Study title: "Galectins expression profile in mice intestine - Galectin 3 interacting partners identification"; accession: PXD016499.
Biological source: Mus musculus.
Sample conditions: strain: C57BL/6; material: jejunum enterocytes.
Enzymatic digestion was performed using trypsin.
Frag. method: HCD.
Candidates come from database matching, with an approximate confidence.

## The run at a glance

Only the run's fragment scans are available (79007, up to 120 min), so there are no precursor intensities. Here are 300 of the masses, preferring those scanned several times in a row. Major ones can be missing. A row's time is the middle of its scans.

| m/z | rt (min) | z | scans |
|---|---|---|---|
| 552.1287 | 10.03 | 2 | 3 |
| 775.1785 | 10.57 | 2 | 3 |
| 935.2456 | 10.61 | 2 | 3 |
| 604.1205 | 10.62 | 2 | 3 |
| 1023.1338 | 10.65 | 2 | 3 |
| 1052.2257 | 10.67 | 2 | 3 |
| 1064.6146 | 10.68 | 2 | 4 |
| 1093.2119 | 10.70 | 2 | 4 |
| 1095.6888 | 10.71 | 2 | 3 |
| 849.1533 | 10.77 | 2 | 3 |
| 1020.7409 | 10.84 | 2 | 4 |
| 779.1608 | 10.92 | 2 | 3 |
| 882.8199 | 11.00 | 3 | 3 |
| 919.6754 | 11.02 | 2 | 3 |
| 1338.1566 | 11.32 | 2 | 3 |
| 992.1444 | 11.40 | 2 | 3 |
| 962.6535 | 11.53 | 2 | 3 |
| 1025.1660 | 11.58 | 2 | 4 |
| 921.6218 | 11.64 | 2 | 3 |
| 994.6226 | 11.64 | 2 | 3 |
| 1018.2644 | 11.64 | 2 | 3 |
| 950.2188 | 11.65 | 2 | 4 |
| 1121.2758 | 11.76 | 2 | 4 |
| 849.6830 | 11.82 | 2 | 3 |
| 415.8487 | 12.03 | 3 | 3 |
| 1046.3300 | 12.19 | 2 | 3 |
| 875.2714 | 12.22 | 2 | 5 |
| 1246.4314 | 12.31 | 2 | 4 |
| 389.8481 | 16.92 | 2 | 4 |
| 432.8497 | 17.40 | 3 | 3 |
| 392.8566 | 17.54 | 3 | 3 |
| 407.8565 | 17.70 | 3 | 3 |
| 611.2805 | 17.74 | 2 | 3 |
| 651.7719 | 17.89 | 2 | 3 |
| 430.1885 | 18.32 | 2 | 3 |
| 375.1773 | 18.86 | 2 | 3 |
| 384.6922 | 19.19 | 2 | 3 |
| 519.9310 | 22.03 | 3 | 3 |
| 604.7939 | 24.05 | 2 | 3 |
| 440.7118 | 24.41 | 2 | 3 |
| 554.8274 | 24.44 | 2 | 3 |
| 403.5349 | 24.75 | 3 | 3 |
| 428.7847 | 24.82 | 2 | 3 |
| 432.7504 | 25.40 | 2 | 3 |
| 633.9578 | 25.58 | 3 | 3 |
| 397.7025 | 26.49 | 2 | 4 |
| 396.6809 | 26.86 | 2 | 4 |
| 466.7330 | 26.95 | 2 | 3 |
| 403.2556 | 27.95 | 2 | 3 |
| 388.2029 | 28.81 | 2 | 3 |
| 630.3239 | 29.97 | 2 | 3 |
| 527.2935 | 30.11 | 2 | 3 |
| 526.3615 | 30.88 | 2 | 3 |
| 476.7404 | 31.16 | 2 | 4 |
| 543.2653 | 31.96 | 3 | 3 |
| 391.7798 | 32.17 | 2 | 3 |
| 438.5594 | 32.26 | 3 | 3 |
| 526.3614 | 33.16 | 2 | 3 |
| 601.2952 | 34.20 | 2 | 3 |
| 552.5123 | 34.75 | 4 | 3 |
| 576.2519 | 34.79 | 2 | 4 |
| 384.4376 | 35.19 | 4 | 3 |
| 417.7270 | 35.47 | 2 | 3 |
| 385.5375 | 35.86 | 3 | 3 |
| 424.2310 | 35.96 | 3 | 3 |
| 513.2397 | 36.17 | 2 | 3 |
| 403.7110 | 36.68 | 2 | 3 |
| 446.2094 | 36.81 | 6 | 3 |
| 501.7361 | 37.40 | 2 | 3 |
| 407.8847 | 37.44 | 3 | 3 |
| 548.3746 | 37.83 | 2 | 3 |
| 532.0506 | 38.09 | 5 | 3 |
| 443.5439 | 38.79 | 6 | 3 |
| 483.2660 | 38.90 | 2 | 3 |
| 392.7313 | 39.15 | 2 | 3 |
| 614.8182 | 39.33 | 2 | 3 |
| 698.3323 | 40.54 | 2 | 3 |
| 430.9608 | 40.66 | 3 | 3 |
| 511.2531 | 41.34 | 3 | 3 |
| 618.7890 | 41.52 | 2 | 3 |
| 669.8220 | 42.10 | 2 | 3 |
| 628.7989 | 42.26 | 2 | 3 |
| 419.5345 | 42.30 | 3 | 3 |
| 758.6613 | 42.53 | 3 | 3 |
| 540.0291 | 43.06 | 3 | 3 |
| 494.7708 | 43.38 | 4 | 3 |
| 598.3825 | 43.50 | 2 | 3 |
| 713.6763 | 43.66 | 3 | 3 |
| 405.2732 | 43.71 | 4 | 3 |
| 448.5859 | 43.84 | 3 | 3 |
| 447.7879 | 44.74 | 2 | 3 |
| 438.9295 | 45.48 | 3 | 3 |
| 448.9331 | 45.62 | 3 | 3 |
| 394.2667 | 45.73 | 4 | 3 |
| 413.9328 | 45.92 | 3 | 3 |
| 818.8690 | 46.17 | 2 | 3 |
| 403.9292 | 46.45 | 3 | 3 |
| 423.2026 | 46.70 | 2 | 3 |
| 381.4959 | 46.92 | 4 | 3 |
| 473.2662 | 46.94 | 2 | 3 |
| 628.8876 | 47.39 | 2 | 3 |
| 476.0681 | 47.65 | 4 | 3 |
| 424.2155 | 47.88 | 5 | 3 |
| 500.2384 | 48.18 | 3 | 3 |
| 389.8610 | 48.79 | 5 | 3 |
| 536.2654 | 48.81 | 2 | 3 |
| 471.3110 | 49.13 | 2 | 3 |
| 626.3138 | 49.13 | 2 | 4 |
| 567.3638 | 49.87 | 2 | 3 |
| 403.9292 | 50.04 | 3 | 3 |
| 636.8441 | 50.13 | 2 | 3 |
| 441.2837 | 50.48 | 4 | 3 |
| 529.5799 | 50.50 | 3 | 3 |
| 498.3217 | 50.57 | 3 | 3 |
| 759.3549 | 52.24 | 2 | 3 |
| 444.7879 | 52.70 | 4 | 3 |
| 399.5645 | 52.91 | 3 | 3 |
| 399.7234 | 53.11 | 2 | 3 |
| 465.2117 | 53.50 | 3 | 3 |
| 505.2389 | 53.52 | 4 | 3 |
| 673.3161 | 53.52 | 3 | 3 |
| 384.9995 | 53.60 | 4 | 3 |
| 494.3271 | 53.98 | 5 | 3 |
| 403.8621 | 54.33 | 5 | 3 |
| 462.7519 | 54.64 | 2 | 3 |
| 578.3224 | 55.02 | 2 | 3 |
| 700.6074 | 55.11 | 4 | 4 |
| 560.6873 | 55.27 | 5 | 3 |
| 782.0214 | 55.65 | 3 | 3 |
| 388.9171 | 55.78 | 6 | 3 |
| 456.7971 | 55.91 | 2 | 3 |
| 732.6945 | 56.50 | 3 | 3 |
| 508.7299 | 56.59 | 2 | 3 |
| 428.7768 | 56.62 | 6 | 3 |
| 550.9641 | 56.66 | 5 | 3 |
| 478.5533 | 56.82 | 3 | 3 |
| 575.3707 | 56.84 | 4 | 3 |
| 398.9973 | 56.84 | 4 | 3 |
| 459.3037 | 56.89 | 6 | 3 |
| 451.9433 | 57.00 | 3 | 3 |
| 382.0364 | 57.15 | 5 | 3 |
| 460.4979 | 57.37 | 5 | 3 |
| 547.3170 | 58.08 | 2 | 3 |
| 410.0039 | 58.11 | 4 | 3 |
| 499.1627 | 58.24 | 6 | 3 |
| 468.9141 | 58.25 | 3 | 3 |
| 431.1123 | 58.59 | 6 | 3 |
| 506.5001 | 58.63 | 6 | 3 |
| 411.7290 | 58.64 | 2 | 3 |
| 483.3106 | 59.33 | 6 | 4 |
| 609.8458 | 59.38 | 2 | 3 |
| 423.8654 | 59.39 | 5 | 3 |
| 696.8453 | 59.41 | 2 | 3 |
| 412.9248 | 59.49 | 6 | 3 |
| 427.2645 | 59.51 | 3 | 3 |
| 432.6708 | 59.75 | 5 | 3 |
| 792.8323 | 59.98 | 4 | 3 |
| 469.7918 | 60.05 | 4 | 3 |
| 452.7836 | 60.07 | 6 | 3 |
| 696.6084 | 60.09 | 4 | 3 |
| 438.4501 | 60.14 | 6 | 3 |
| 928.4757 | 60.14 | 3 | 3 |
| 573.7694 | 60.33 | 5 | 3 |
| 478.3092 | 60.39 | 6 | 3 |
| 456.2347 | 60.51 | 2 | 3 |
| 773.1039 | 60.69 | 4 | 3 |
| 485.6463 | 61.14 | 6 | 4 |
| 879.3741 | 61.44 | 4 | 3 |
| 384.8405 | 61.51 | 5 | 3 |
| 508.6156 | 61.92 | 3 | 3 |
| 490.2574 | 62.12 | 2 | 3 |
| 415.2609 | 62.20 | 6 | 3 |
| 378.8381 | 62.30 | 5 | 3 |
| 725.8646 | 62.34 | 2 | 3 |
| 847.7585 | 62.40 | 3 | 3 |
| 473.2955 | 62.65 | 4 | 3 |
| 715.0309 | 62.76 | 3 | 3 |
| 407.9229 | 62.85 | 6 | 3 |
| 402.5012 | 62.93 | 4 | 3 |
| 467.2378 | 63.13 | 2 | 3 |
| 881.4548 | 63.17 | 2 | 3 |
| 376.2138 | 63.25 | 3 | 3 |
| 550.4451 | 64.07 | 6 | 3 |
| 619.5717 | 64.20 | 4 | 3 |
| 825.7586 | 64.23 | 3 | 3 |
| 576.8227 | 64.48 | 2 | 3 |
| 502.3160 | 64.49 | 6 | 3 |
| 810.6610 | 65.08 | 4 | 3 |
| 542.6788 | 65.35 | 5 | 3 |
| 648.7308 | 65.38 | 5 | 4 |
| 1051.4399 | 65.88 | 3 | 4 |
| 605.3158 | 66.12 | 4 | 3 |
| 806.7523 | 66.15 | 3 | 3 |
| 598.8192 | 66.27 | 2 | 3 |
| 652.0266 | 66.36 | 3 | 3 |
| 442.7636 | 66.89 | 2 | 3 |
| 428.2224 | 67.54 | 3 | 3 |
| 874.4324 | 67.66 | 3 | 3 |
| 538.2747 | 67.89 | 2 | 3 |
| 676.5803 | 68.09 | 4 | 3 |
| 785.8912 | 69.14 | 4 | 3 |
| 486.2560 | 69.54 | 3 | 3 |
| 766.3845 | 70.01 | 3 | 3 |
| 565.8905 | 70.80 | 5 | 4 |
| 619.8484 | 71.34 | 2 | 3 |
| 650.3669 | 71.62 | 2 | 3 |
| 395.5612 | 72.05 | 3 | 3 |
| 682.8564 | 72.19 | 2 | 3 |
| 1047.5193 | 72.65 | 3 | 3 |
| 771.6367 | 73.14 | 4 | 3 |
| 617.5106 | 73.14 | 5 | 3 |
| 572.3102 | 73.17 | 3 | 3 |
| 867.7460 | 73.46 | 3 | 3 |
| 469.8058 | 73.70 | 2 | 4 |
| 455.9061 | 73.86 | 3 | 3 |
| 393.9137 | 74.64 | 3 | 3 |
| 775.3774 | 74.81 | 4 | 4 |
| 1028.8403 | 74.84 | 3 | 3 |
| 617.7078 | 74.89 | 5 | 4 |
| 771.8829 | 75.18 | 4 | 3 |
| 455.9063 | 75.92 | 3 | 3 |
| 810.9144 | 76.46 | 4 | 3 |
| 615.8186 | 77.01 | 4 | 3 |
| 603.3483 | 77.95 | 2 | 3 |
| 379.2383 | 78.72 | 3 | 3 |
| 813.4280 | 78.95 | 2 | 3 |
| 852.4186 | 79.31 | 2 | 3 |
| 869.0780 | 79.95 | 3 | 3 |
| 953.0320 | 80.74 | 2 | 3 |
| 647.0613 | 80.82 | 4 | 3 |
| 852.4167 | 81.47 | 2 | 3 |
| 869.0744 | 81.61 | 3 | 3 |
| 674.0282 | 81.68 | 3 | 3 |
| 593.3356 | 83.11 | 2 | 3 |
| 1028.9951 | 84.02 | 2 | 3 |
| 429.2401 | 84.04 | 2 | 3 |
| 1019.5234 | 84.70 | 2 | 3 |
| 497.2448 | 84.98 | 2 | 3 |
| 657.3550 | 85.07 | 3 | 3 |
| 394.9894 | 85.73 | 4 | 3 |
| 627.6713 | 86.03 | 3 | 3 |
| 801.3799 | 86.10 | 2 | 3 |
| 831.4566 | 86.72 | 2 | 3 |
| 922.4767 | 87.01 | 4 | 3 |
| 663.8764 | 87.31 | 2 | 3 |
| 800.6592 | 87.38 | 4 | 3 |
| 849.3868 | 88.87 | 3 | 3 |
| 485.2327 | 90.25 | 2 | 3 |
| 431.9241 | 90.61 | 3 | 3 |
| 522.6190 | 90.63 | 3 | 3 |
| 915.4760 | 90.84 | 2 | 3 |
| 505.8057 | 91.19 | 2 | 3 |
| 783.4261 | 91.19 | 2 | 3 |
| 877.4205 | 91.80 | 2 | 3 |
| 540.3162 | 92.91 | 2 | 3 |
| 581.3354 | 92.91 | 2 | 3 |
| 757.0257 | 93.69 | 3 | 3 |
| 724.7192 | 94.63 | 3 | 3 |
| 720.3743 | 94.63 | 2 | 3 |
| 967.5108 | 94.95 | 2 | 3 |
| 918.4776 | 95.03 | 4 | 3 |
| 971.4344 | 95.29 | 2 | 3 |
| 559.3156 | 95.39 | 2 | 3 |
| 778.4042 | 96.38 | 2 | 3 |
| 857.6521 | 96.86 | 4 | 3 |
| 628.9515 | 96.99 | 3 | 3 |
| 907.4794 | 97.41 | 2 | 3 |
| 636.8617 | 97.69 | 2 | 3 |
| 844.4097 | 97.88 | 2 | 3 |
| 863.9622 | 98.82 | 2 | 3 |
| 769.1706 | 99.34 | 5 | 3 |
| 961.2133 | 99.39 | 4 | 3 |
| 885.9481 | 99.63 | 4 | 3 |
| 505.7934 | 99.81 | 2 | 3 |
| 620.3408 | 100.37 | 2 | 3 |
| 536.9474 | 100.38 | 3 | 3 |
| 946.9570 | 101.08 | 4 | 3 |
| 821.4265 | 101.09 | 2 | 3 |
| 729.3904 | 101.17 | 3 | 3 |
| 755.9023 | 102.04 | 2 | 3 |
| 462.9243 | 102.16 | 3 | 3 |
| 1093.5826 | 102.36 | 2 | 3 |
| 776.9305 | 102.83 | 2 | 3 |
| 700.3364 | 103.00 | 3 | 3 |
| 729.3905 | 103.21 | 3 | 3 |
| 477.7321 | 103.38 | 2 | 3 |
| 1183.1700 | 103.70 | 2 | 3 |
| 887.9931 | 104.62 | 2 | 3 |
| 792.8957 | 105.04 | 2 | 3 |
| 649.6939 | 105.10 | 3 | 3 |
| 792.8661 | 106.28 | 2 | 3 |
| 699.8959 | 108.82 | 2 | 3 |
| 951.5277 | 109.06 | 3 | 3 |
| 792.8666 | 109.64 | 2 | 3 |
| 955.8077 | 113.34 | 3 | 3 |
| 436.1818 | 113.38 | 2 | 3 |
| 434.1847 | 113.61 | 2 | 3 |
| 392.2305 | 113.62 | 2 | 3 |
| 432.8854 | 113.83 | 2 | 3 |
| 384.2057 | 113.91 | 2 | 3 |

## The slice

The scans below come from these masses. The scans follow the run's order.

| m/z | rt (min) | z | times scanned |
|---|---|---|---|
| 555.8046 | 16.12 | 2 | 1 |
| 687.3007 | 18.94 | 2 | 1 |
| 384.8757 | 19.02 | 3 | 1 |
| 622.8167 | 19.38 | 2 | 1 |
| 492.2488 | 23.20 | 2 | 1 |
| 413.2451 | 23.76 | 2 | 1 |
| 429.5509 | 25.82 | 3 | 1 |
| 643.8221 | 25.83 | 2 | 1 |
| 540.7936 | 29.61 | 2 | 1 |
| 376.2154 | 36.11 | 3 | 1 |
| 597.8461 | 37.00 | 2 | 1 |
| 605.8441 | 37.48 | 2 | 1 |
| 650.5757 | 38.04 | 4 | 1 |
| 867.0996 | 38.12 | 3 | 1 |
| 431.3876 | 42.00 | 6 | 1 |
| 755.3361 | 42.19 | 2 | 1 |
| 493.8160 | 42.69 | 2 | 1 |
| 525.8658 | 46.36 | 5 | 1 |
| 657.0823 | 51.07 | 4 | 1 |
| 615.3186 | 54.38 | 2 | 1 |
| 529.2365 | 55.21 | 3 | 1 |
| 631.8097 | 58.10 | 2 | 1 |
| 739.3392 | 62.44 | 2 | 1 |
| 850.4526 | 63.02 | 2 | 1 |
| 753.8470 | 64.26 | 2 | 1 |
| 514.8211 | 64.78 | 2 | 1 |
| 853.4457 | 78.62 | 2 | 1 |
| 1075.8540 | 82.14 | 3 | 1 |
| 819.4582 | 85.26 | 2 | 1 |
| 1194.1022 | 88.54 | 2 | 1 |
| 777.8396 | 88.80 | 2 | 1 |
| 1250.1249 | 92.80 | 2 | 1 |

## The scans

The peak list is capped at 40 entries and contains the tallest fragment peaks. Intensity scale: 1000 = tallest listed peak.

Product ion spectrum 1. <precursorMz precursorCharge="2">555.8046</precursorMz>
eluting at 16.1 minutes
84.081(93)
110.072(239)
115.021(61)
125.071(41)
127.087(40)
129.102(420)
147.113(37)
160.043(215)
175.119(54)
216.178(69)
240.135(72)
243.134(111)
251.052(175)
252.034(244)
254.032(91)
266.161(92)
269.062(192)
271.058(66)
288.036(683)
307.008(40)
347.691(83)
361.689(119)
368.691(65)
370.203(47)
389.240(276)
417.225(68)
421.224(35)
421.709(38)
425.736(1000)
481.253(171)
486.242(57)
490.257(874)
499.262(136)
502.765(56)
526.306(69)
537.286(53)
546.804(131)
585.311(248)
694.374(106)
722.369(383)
Fragment ions: y3 +KEL (389.240), b4 (486.242), b5 +V (585.311), b6 +H (722.369), b6++ (361.689), b7++ +K (425.736), b8++ +E (490.257), y2-H2O (243.134), b7-NH3++ (417.225), b8-H2O++ (481.253), a6 (694.374), precursor-H2O++ (546.804), internal HK (266.161), imm(K-NH3) (84.081), imm(H) (110.072)
Top candidate: RSQNVHKEL [confident, 99%]

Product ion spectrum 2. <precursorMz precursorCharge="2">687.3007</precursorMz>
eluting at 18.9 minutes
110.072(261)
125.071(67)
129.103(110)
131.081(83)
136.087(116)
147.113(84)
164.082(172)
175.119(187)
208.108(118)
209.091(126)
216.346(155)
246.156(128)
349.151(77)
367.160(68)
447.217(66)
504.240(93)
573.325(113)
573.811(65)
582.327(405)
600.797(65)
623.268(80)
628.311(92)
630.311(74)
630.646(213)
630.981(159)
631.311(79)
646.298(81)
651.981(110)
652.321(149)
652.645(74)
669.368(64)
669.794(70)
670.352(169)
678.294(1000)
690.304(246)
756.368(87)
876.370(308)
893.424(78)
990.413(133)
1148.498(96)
Fragment ions: y1 +R (175.119), y2 +A (246.156), y4 +EE (504.240), y6 +GE (690.304), y8 +GE (876.370), y9 +N (990.413), y12++ +PGT (623.268), b2-H2O (208.108), b2-NH3 (209.091), b4-NH3 (367.160), precursor-H2O++ (678.294)
Top candidate: QPGTNGEGEEEAR [confident, 99%]

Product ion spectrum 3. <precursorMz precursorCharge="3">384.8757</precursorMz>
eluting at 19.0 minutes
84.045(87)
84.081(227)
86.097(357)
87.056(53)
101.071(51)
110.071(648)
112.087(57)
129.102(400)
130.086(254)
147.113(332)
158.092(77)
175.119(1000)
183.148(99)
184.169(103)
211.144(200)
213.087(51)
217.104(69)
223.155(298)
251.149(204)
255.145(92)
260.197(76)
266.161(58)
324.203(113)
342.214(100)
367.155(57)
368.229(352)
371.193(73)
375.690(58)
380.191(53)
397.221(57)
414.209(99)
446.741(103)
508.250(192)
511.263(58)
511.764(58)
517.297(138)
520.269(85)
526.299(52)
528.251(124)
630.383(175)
Fragment ions: y4 (526.299), b3 +(ac)-RSQ (414.209), b4 +N (528.251), b7++ +VHK (446.741), b8++ +E (511.263), imm(E-H2O) (84.045), imm(K-NH3) (84.081), imm(L/I) (86.097), imm(N) (87.056), imm(Q) (101.071), imm(H) (110.071), imm(R-NH3) (112.087), b8++ M+1 (511.764)
Top candidate: (ac)-RSQNVHKEL [possible, 50%]

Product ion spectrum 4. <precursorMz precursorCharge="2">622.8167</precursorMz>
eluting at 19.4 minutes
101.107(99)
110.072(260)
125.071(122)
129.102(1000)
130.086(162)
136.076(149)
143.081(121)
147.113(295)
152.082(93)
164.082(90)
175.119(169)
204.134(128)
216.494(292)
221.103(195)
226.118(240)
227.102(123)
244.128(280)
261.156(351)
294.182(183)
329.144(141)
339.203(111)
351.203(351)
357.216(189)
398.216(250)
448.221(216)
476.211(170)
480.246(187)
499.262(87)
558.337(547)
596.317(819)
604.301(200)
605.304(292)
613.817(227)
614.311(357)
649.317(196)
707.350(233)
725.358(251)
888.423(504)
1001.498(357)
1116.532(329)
Fragment ions: y1 +K (147.113), y2 +G (204.134), y3 +G (261.156), y4 +H (398.216), y5 +T (499.262), y6 +P (596.317), y7 +E (725.358), y8 +Y (888.423), y9 +L (1001.498), y10 +D (1116.532), b2 +KD (244.128), b3 +L (357.216), b5 +YE (649.317), y1-H2O (129.102), y1-NH3 (130.086), y7-H2O (707.350), b2-H2O (226.118), b2-NH3 (227.102), b3-H2O (339.203), a1 (101.107), precursor-H2O++ (613.817), precursor-NH3++ (614.311), imm(H) (110.072), imm(Y) (136.076)
Top candidate: KDLYEPTHGGK [confident, 99%]

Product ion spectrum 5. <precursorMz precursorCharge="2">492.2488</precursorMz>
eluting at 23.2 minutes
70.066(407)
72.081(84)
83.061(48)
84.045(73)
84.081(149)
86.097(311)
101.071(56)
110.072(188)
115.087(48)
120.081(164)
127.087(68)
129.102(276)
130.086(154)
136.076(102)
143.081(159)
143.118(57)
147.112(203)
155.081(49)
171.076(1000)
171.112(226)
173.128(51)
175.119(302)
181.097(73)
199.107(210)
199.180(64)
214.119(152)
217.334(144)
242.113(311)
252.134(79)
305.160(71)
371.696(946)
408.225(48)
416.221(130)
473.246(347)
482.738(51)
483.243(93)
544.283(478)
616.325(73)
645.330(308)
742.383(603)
Fragment ions: y1 +R (175.119), y4 +PGS (416.221), y5 +G (473.246), y6 +A (544.283), y7 +T (645.330), y8 +P (742.383), y8++ (371.696), b2 +(+26)-SG (171.076), b3 +A (242.113), a2 (143.081), a3 (214.119), precursor-H2O++ (483.243), internal GP-CO (127.087), internal GP (155.081), internal PT-CO (171.112), internal PT-H2O (181.097), internal PT (199.107), imm(P) (70.066)
Top candidate: (+26)-SGAPTAGPGSR [probable, 85%]

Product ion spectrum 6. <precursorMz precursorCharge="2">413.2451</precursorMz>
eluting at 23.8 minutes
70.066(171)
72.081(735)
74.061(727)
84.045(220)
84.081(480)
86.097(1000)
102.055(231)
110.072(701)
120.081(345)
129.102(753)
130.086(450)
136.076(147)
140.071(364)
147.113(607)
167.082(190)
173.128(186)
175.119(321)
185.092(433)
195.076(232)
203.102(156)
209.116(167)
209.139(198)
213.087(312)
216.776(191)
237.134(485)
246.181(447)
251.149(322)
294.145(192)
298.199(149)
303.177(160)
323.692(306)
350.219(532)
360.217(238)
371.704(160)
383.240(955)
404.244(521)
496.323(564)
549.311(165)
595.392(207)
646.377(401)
Fragment ions: y1 +K (147.113), y2 +V (246.181), y3 +H (383.240), y4 +I (496.323), y5 +V (595.392), y5++ (298.199), y1-H2O (129.102), y1-NH3 (130.086), b2-H2O (213.087), a1 (102.055), a2 (203.102), precursor-H2O++ (404.244), internal HV-CO (209.139), internal HV (237.134), internal IH (251.149), internal VIH (350.219), imm(V) (72.081), imm(T) (74.061), imm(E-H2O) (84.045), imm(K-NH3) (84.081), imm(L/I) (86.097), imm(H) (110.072)
Top candidate: ETVIHVK [confident, 99%]

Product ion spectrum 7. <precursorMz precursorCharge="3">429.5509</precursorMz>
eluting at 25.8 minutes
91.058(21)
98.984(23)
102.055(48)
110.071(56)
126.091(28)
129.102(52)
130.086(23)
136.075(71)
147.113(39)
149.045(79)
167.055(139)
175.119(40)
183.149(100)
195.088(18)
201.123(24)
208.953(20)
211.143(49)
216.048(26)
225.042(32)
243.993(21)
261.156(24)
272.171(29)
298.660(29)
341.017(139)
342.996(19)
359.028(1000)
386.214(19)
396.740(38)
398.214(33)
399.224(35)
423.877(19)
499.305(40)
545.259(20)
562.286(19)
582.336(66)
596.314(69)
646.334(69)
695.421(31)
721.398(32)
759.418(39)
Fragment ions: y1 +K (147.113), y3 +GG (261.156), y4 +H (398.214), y6 +PT (596.314), y6++ (298.660), b3 +(ac)-KDL (399.224), b4 +Y (562.286), y1-H2O (129.102), y1-NH3 (130.086), b4-NH3 (545.259), precursor-NH3+++ (423.877), imm(E) (102.055), imm(H) (110.071), imm(Y) (136.075)
Top candidate: (ac)-KDLYEPTHGGK [possible, 45%] or K(ac)DLYEPTHGGK [unlikely, 10%]
Localization is not certain.

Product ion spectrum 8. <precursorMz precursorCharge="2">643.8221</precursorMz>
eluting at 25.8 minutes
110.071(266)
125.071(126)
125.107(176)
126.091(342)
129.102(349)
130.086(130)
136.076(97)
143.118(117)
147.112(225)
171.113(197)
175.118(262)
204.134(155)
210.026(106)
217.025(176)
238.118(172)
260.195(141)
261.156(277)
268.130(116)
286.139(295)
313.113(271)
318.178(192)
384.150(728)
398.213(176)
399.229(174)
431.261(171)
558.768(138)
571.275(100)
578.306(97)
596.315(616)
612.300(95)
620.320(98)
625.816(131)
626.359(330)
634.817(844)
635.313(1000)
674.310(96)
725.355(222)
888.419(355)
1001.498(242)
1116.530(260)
Relative to scan 4, the neutral mass is about 42.01 Da heavier. Shared peaks include scan 4's y2, y3, y4, y6, y7, y8, y9 and y10. Moved by the same mass: scan 4's b2 to 286.139.
Fragment ions: y1 +K (147.112), y2 +G (204.134), y3 +G (261.156), y4 +H (398.213), y6 +PT (596.315), y7 +E (725.355), y8 +Y (888.419), y9 +L (1001.498), y10 +D (1116.530), y10++ (558.768), b1 +(ac)-K (171.113), b2 +D (286.139), y1-H2O (129.102), y1-NH3 (130.086), y6-H2O (578.306), b2-H2O (268.130), a1 (143.118), precursor-H2O++ (634.817), precursor-NH3++ (635.313), imm(H) (110.071), imm(Y) (136.076)
Top candidate: (ac)-KDLYEPTHGGK [probable, 90%]

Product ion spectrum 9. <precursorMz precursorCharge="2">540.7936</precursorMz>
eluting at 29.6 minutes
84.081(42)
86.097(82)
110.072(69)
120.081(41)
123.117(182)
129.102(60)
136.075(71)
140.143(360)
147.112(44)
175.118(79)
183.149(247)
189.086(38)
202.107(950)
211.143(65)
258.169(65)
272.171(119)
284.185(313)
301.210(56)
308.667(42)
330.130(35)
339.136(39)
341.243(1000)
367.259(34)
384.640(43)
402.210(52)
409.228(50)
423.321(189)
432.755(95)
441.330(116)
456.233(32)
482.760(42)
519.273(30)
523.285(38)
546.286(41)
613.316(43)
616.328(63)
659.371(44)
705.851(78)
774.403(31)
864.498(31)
Fragment ions: nothing assigned
Top candidate: unknown

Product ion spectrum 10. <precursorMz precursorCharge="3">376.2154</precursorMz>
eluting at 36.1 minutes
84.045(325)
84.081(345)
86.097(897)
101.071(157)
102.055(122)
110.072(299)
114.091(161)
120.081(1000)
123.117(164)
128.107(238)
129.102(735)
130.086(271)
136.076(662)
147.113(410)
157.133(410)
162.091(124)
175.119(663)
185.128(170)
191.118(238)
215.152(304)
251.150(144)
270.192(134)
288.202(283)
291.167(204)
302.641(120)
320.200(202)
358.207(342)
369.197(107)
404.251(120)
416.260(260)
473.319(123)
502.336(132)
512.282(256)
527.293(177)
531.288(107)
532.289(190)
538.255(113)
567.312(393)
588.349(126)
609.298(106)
Fragment ions: nothing assigned
Top candidate: no reliable match

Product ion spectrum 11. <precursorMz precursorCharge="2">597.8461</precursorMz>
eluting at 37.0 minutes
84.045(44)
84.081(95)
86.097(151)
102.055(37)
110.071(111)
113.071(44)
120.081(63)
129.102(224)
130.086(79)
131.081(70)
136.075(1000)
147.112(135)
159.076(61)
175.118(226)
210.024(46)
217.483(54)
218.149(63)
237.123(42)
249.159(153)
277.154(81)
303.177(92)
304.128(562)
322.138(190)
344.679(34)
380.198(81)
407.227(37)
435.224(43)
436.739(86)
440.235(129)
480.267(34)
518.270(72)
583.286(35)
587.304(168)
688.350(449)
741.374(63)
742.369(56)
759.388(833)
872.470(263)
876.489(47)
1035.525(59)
Fragment ions: y1 +K (147.112), y2 +A (218.149), b8 (876.489), y1-H2O (129.102), y1-NH3 (130.086), b9-H2O++ (480.267), imm(E-H2O) (84.045), imm(K-NH3) (84.081), imm(L/I) (86.097), imm(E) (102.055)
Top candidate: (+26)-VSIRPAPETAK [unlikely, 35%]

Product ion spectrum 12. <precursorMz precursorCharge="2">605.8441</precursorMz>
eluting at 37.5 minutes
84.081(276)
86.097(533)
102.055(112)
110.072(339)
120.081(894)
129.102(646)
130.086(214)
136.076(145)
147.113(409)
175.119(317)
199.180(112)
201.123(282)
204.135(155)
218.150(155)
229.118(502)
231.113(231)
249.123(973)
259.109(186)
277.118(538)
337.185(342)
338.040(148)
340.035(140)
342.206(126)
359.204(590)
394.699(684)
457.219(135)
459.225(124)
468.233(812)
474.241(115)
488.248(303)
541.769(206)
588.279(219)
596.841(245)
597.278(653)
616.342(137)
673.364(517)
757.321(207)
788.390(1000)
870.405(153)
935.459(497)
Fragment ions: y1 +K (147.113), y2 +A (218.150), b2 +(ac)-VS (229.118), b3 +I (342.206), y1-H2O (129.102), y1-NH3 (130.086), a2 (201.123), precursor-H2O++ (596.841), imm(K-NH3) (84.081), imm(L/I) (86.097), imm(E) (102.055)
Top candidate: (ac)-VSIRPAPETAK [possible, 60%]

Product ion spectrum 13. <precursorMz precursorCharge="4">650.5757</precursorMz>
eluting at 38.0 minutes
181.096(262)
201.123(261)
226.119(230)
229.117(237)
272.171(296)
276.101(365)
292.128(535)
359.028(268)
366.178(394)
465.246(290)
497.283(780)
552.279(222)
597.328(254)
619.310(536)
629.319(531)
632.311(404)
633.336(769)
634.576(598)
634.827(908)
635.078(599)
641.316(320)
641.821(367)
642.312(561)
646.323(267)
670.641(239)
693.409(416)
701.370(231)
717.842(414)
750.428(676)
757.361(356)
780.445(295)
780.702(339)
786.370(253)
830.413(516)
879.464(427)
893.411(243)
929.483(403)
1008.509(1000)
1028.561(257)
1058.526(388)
Fragment ions: y7 (780.445), y12++ (717.842), y13++ +H (786.370), b9 (1028.561), b14++ (830.413), b20+++ (780.702), precursor-CH4SO++++ (634.576), precursor-NH3++++ (646.323), precursor-CH4SO++++ M+1 (634.827), precursor-CH4SO++++ M+2 (635.078)
Top candidate: TSNRPLM(ox)VIHHLDEC(cam)PHSQALK [possible, 60%]

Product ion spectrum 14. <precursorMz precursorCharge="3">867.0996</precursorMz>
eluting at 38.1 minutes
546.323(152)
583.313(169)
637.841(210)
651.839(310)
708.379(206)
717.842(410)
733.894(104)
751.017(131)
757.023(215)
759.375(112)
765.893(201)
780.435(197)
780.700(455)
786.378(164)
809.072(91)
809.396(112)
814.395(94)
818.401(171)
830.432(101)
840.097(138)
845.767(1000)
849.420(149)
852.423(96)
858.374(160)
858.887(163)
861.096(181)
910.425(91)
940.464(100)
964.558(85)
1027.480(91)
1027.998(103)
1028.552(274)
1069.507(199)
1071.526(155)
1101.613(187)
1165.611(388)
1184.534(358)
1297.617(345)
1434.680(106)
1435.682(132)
Fragment ions: y5 (546.323), y7 +PH (780.435), y8 +C(cam) (940.464), y9 +E (1069.507), y10 +D (1184.534), y11 +L (1297.617), y12 +H (1434.680), y12++ (717.842), y13++ +H (786.378), b9 (1028.552), b10 +H (1165.611), b10++ (583.313), b11++ +H (651.839), b12++ +L (708.379), b13++ +D (765.893), b15++ +EC(cam) (910.425), b17++ +PH (1027.480), b9-CH4SO (964.558), b10-CH4SO (1101.613), precursor-CH4SO+++ (845.767), precursor-H2O+++ (861.096), y12 M+1 (1435.682)
Top candidate: TSNRPLM(ox)VIHHLDEC(cam)PHSQALK [probable, 90%]

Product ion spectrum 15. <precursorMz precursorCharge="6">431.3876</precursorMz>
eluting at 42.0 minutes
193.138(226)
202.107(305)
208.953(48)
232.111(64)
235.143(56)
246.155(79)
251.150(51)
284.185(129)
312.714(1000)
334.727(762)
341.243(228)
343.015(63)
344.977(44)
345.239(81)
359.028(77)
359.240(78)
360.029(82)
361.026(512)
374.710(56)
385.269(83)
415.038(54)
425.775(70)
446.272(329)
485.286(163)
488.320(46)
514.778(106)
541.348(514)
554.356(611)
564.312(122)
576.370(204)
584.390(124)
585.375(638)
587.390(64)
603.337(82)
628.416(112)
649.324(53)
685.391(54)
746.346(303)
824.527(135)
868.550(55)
Fragment ions: y11++ (649.324)
Top candidate: TSNRPLMVIHHLDEC(cam)PHSQALK [possible, 60%]

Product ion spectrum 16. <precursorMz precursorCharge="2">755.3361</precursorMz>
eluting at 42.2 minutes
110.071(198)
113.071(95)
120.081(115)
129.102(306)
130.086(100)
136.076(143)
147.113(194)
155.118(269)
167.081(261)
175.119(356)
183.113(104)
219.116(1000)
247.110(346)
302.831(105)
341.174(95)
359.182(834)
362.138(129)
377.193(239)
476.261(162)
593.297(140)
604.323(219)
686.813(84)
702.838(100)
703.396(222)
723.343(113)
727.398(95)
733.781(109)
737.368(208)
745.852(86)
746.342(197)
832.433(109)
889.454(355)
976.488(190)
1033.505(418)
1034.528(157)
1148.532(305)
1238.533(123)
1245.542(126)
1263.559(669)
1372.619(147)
Fragment ions: y1 +R (175.119), y2 +W(ox) (377.193), y3 +V (476.261), y4 +Q (604.323), y6 +EV (832.433), y7 +G (889.454), y8 +S (976.488), y9 +G (1033.505), y10 +D (1148.532), y11 +D (1263.559), b2 +M(ox)V (247.110), b3 +D (362.138), y2-H2O (359.182), y11-H2O (1245.542), b2-CH4SO (183.113), a2 (219.116)
Top candidate: M(ox)VDDGSGEVQVW(ox)R [probable, 90%]

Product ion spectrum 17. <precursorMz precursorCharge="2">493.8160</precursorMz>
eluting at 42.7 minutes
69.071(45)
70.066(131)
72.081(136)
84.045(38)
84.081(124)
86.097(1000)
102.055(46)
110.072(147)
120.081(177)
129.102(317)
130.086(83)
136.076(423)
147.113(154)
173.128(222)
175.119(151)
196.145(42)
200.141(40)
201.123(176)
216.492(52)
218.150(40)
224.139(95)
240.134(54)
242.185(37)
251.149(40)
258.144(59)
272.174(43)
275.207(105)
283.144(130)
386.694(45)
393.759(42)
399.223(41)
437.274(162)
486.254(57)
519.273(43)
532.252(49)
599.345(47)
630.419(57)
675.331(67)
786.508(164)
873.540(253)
Fragment ions: y1 +K (147.113), y2 +K (275.207), y5 +ELL (630.419), y7 +GV (786.508), y7++ (393.759), y8 +S (873.540), y8++ (437.274), b2 +IS (201.123), b3 +G (258.144), b5 +VE (486.254), b6 +L (599.345), y1-H2O (129.102), y1-NH3 (130.086), b3-H2O (240.134), a2 (173.128), internal LK (242.185), internal GVEL (399.223), imm(V) (72.081), imm(E-H2O) (84.045), imm(K-NH3) (84.081), imm(L/I) (86.097), imm(E) (102.055)
Top candidate: ISGVELLKK [confident, 99%]

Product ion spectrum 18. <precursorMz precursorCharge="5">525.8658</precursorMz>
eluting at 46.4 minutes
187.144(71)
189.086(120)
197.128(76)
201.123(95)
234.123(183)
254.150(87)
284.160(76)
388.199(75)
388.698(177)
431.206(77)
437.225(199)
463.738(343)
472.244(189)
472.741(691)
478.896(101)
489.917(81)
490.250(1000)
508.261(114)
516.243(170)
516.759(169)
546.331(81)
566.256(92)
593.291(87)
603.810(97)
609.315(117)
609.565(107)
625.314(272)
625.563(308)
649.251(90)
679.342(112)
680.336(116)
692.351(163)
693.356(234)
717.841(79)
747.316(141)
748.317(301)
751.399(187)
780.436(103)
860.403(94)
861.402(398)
Fragment ions: nothing assigned
Top candidate: no confident match

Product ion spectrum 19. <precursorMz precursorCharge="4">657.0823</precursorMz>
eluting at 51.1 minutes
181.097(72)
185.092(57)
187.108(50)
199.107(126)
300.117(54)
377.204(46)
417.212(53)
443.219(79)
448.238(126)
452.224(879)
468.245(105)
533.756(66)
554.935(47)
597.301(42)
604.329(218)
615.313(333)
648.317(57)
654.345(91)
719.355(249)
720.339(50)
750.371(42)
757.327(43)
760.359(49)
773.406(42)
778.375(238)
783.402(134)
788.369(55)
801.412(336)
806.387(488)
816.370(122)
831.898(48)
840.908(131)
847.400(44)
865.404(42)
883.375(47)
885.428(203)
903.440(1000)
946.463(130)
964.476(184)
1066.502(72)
Fragment ions: nothing assigned
Top candidate: no reliable match

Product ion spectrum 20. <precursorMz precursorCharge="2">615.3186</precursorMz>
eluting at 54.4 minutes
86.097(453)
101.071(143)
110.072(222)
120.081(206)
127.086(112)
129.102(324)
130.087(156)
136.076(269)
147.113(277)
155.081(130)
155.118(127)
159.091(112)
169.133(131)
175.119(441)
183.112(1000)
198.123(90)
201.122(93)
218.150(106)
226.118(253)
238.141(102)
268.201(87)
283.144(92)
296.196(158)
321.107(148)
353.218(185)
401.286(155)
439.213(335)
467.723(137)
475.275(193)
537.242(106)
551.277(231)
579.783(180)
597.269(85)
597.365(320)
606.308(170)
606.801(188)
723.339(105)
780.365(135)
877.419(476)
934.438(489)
Fragment ions: y1 +R (175.119), y4 +C(cam)TT (537.242), y6 +SV (723.339), y7 +G (780.365), y8 +P (877.419), y8++ (439.213), y9 +G (934.438), y9++ (467.723), b2 +(+26)-VG (183.112), b3 +I (296.196), b4 +G (353.218), a2 (155.118), a3 (268.201), precursor-H2O++ (606.308), precursor-NH3++ (606.801), internal GP-CO (127.086), internal GP (155.081), imm(L/I) (86.097)
Top candidate: (+26)-VGIGPGSVC(cam)TTR [probable, 85%]

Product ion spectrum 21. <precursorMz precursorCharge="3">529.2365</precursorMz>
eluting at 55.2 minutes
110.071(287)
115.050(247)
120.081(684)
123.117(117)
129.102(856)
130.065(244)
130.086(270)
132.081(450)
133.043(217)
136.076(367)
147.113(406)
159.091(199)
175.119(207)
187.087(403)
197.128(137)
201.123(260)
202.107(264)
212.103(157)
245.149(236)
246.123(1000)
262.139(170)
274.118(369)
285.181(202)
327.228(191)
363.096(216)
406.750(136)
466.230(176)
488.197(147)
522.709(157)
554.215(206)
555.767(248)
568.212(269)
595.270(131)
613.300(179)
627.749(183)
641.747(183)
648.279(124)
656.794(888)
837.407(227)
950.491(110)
Fragment ions: y1 +K (147.113), y2 +D (262.139), y4 +GF (466.230), y5 +E (595.270), y7 +NK (837.407), y8 +L (950.491), y9++ +C(cam) (555.767), y11++ +SD (656.794), b2 +SW (274.118), y1-H2O (129.102), y1-NH3 (130.086), y11-NH3++ (648.279), a2 (246.123), internal SDC(cam) (363.096), imm(F) (120.081), imm(C(cam)) (133.043), imm(W) (159.091)
Top candidate: SWSDC(cam)LNKEGFDK [confident, 99%]

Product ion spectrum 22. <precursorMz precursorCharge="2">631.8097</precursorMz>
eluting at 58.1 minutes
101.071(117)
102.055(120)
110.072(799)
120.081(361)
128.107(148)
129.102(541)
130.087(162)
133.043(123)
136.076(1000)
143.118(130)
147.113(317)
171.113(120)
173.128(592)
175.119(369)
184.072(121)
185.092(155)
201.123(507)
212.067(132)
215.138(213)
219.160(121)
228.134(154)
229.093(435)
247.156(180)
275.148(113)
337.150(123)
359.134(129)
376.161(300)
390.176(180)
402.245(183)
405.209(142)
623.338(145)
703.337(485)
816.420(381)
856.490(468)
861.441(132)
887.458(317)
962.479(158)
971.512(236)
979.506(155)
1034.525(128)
Fragment ions: y1 +R (175.119), y4 +GGL (402.245), y7 +GED (703.337), y8 +L (816.420), y9 +A (887.458), y10 +F (1034.525), b2 +NN (229.093), b3 +F (376.161), b2-NH3 (212.067), b3-NH3 (359.134), internal GGL (228.134), imm(E) (102.055), imm(F) (120.081)
Top candidate: NNFALGEDGGLR [confident, 99%]

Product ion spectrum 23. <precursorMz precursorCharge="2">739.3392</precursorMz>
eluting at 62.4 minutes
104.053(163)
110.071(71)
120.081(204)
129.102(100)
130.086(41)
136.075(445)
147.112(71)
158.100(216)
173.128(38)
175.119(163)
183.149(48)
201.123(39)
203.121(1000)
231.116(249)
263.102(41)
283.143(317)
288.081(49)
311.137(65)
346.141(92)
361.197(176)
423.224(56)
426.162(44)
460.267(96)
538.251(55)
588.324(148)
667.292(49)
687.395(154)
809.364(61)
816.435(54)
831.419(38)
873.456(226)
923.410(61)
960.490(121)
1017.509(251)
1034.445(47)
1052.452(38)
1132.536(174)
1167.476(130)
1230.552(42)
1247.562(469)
Fragment ions: y1 +R (175.119), y2 +W (361.197), y3 +V (460.267), y4 +Q (588.324), y5 +V (687.395), y6 +E (816.435), y7 +G (873.456), y8 +S (960.490), y9 +G (1017.509), y10 +D (1132.536), y11 +D (1247.562), b2 +MV (231.116), b3 +D (346.141), a2 (203.121), internal DDG (288.081), imm(M) (104.053)
Top candidate: MVDDGSGEVQVWR [confident, 99%]
Likely also present: YFDENAAEDFEK (2+), giving y1 (147.112), b2 (311.137), y3 (423.224), b3 (426.162), y4 (538.251), y5 (667.292), y7 (809.364), y8 (923.410), y9 (1052.452), y10 (1167.476)

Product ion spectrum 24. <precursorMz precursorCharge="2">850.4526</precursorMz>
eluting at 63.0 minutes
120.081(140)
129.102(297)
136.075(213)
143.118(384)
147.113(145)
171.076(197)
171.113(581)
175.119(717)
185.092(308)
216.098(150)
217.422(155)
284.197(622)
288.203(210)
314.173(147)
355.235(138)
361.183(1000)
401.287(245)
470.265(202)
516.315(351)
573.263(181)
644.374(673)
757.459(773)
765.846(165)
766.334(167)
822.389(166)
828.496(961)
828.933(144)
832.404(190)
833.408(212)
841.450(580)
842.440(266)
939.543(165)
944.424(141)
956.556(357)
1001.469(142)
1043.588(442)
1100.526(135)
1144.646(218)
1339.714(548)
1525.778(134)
Fragment ions: nothing assigned
Top candidate: unidentified

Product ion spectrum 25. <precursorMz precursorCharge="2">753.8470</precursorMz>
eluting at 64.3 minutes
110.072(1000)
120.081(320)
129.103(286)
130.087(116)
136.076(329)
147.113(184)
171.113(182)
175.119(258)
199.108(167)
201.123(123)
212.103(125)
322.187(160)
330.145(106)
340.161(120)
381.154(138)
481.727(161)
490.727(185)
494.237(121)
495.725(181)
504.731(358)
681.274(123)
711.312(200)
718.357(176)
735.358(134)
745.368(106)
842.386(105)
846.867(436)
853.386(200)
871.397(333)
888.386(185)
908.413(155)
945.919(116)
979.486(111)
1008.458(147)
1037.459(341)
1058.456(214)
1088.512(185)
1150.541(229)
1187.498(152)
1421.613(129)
Fragment ions: y1 +K (147.113), y7 (888.386), y9 +SL (1088.512), y1-H2O (129.103), y1-NH3 (130.087), b3-H2O (330.145), imm(H) (110.072), imm(F) (120.081)
Top candidate: (ac)-GTFASLSELHC(cam)DK [unlikely, 35%]

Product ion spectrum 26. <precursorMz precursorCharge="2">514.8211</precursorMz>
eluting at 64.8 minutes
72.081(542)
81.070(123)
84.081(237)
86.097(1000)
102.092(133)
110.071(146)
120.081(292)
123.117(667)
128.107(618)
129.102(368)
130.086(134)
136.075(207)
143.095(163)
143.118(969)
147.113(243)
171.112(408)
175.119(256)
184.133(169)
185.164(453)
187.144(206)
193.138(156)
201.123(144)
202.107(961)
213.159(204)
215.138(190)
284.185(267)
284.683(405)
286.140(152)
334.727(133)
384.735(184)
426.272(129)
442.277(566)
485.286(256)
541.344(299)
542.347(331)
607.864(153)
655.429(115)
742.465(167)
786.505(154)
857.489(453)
Fragment ions: nothing assigned
Top candidate: no peptide assigned

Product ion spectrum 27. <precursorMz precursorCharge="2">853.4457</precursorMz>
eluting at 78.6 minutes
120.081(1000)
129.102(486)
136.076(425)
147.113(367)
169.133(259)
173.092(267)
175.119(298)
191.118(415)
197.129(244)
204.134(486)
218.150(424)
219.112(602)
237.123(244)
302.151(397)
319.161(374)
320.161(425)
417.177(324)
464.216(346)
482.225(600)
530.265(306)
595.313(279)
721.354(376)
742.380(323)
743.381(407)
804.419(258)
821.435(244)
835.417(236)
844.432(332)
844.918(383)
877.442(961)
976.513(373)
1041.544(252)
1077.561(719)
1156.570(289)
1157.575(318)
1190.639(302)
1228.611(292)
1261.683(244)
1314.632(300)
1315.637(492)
Fragment ions: y1 +K (147.113), y2 +A (218.150), y4 +MD (464.216), y7 +GTV (721.354), y9 +GV (877.442), y10 +V (976.513), y11 +T (1077.561), y12 +L (1190.639), y13 +A (1261.683), b2 +VP (197.129), y1-H2O (129.102), a2 (169.133), internal PTM(ox)A (417.177), internal PTM(ox)AL (530.265)
Top candidate: VPTM(ox)ALTVGVGTVMDAK [confident, 99%]
Likely also present: FATASADGQIFIYDGK (2+), giving y2 (204.134), b2 (219.112), y3 (319.161), b3 (320.161), y4 (482.225), y5 (595.313), y6 (742.380)

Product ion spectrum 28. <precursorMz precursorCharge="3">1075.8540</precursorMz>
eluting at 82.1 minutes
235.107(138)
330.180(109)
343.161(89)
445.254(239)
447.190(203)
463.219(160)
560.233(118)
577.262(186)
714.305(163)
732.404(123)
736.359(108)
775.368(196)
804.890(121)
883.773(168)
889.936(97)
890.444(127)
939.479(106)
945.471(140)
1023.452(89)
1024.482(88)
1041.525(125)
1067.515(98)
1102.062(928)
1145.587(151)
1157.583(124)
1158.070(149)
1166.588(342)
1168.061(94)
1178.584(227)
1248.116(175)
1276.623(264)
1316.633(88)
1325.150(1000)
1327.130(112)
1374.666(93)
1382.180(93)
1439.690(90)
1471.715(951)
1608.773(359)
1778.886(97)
Fragment ions: y4 (445.254), y8 (775.368), y10 +AV (945.471), y12 +TV (1145.587), y15 +GGD (1374.666), y16 +P (1471.715), y16++ (736.359), y17 +H (1608.773), y17++ (804.890), y19 +AV (1778.886), y19++ (889.936), y20++ +V (939.479), y23++ +PEV (1102.062), y24++ +E (1166.588), y25++ +Y (1248.116), y26++ +G (1276.623), y27++ +P (1325.150), y28++ +N (1382.180), y29++ +D (1439.690), b2 +FS (235.107), b4 +ID (463.219), b5 +N (577.262), b9 (1023.452), y24-H2O++ (1157.583), y24-NH3++ (1158.070), y27-NH3++ (1316.633), b3-H2O (330.180), b5-NH3 (560.233), b7-NH3 (714.305), b23-NH3++ (1168.061), internal IDN (343.161), internal PGYE (447.190), y19++ M+1 (890.444)
Top candidate: FSIDNPGYEPEVVAVHPGGDTVAVGGTDGNVR [confident, 99%]

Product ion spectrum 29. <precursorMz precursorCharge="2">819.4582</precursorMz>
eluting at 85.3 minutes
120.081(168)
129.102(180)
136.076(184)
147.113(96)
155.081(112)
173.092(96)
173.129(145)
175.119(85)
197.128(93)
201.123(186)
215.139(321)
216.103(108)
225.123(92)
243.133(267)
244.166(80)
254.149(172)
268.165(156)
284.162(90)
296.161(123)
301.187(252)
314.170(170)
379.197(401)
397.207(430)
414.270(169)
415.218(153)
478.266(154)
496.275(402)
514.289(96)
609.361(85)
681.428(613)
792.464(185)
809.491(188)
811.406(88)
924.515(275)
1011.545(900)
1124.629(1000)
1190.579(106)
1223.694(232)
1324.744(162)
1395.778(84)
Fragment ions: y1 +K (147.113), y2 +P (244.166), y3 +G (301.187), y4 +L (414.270), y7 +PGL (681.428), y8 +Q (809.491), y9 +D (924.515), y10 +S (1011.545), y11 +L (1124.629), y12 +V (1223.694), y13 +T (1324.744), y14 +A (1395.778), b2 +EL (243.133), b3 +A (314.170), b4 +T (415.218), b5 +V (514.289), y1-H2O (129.102), y3-NH3 (284.162), y8-NH3 (792.464), b2-H2O (225.123), b3-H2O (296.161), b4-H2O (397.207), b5-H2O (496.275), b6-H2O (609.361), a2 (215.139), internal PG (155.081), internal AT (173.092), internal TV-CO (173.129), internal TV (201.123), internal PGL (268.165)
Top candidate: ELATVLSDQPGLLGPK [confident, 99%]

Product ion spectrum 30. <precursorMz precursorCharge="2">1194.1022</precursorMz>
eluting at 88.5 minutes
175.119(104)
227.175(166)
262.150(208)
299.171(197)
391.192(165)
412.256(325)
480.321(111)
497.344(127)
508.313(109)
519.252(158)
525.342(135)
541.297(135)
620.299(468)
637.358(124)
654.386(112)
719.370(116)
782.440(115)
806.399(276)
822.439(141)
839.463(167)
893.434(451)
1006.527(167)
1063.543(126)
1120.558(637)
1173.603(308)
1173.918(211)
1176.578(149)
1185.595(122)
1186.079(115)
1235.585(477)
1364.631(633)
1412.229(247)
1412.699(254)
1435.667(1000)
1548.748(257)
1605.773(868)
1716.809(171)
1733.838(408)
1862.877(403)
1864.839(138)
Fragment ions: y1 +R (175.119), y2 +S (262.150), y3 +E (391.192), y4 +Q (519.252), y5 +T (620.299), y6 +V (719.370), y7 +S (806.399), y8 +S (893.434), y9 +L (1006.527), y10 +G (1063.543), y11 +G (1120.558), y12 +D (1235.585), y13 +E (1364.631), y14 +A (1435.667), y15 +L (1548.748), y16 +G (1605.773), y17 +Q (1733.838), y18 +E (1862.877), b2 +IL (227.175), b4 +AN (412.256), b5 +L (525.342), b6 +E (654.386), b7 +Q (782.440), b8 +G (839.463), y17-NH3 (1716.809), b5-NH3 (508.313), b6-NH3 (637.358), b8-NH3 (822.439), a5 (497.344), precursor-NH3++ (1185.595), internal LAN (299.171)
Top candidate: ILANLEQGLAEDGGLSSVTQESR [confident, 99%]

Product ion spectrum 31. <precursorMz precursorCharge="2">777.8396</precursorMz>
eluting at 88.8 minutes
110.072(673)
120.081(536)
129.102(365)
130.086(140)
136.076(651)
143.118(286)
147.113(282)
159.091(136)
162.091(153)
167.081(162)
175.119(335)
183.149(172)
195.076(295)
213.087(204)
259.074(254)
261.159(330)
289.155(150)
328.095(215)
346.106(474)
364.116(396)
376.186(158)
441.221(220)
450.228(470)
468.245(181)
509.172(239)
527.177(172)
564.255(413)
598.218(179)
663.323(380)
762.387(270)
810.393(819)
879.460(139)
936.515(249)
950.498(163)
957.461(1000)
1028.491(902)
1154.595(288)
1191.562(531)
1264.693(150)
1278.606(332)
Fragment ions: y1 +R (175.119), y4 +QTC(cam) (564.255), y5 +V (663.323), y6 +F (810.393), y7 +F (957.461), y8 +A (1028.491), y9 +Y (1191.562), b3 +(ac)-M(ox)SS (364.116), b4 +Y (527.177), b5 +A (598.218), b2-CH4SO (213.087), b2-H2O (259.074), b3-H2O (346.106), b4-H2O (509.172), imm(F) (120.081), imm(Y) (136.076)
Top candidate: (ac)-M(ox)SSYAFFVQTC(cam)R [probable, 90%]

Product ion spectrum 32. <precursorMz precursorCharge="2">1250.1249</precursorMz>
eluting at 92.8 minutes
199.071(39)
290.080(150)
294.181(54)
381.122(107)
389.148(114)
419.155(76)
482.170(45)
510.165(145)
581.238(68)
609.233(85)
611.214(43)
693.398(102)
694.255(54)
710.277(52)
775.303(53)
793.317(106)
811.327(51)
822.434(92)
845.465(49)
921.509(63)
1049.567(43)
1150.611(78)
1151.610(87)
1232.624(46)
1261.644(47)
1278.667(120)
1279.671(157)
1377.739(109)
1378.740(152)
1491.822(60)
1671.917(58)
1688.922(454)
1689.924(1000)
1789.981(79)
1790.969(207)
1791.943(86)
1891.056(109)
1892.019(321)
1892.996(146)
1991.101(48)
Fragment ions: y2 +FK (294.181), y7 (693.398), y8 +E (822.434), y9 +V (921.509), y10 +Q (1049.567), y11 +T (1150.611), y12 +Q (1278.667), y13 +V (1377.739), y16 +PTL (1688.922), y17 +T (1789.981), b3 +GYC(cam) (381.122), b4 +E (510.165), b5 +V (609.233), b6 +T (710.277), b7 +T (811.327), y12-NH3 (1261.644), b7-H2O (793.317), a4 (482.170), a5 (581.238), internal C(cam)EV (389.148), y11 M+1 (1151.610), y12 M+1 (1279.671), y13 M+1 (1378.740)
Top candidate: GYC(cam)EVTTPTLVQTQVEGGATLFK [confident, 99%]

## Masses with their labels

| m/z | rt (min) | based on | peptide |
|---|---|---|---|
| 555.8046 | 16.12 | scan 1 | RSQNVHKEL |
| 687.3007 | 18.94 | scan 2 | QPGTNGEGEEEAR |
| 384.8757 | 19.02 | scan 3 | (ac)-RSQNVHKEL (only a guess) |
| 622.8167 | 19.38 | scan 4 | KDLYEPTHGGK |
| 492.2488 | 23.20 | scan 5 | (+26)-SGAPTAGPGSR |
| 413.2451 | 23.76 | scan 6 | ETVIHVK |
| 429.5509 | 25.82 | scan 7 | (ac)-KDLYEPTHGGK (only a guess) |
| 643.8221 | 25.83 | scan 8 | (ac)-KDLYEPTHGGK |
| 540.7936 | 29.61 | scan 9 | unlabelled |
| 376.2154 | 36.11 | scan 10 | unlabelled |
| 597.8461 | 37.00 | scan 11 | (+26)-VSIRPAPETAK (only a guess) |
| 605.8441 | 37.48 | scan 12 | (ac)-VSIRPAPETAK (uncertain) |
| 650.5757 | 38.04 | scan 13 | TSNRPLM(ox)VIHHLDEC(cam)PHSQALK (uncertain) |
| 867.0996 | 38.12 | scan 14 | TSNRPLM(ox)VIHHLDEC(cam)PHSQALK |
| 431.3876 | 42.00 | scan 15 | TSNRPLMVIHHLDEC(cam)PHSQALK (uncertain) |
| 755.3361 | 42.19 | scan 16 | M(ox)VDDGSGEVQVW(ox)R |
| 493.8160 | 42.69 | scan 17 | ISGVELLKK |
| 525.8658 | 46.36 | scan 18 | unlabelled |
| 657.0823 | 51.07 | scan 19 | unlabelled |
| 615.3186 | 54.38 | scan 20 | (+26)-VGIGPGSVC(cam)TTR |
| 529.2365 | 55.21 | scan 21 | SWSDC(cam)LNKEGFDK |
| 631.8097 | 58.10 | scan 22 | NNFALGEDGGLR |
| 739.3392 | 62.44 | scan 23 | MVDDGSGEVQVWR |
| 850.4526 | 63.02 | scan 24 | unlabelled |
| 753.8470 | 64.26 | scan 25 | (ac)-GTFASLSELHC(cam)DK (only a guess) |
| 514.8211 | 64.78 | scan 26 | unlabelled |
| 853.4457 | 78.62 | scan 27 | VPTM(ox)ALTVGVGTVMDAK |
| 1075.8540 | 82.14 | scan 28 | FSIDNPGYEPEVVAVHPGGDTVAVGGTDGNVR |
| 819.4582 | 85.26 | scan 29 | ELATVLSDQPGLLGPK |
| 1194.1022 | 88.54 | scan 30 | ILANLEQGLAEDGGLSSVTQESR |
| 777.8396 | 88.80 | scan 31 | (ac)-M(ox)SSYAFFVQTC(cam)R |
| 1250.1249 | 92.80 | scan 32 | GYC(cam)EVTTPTLVQTQVEGGATLFK |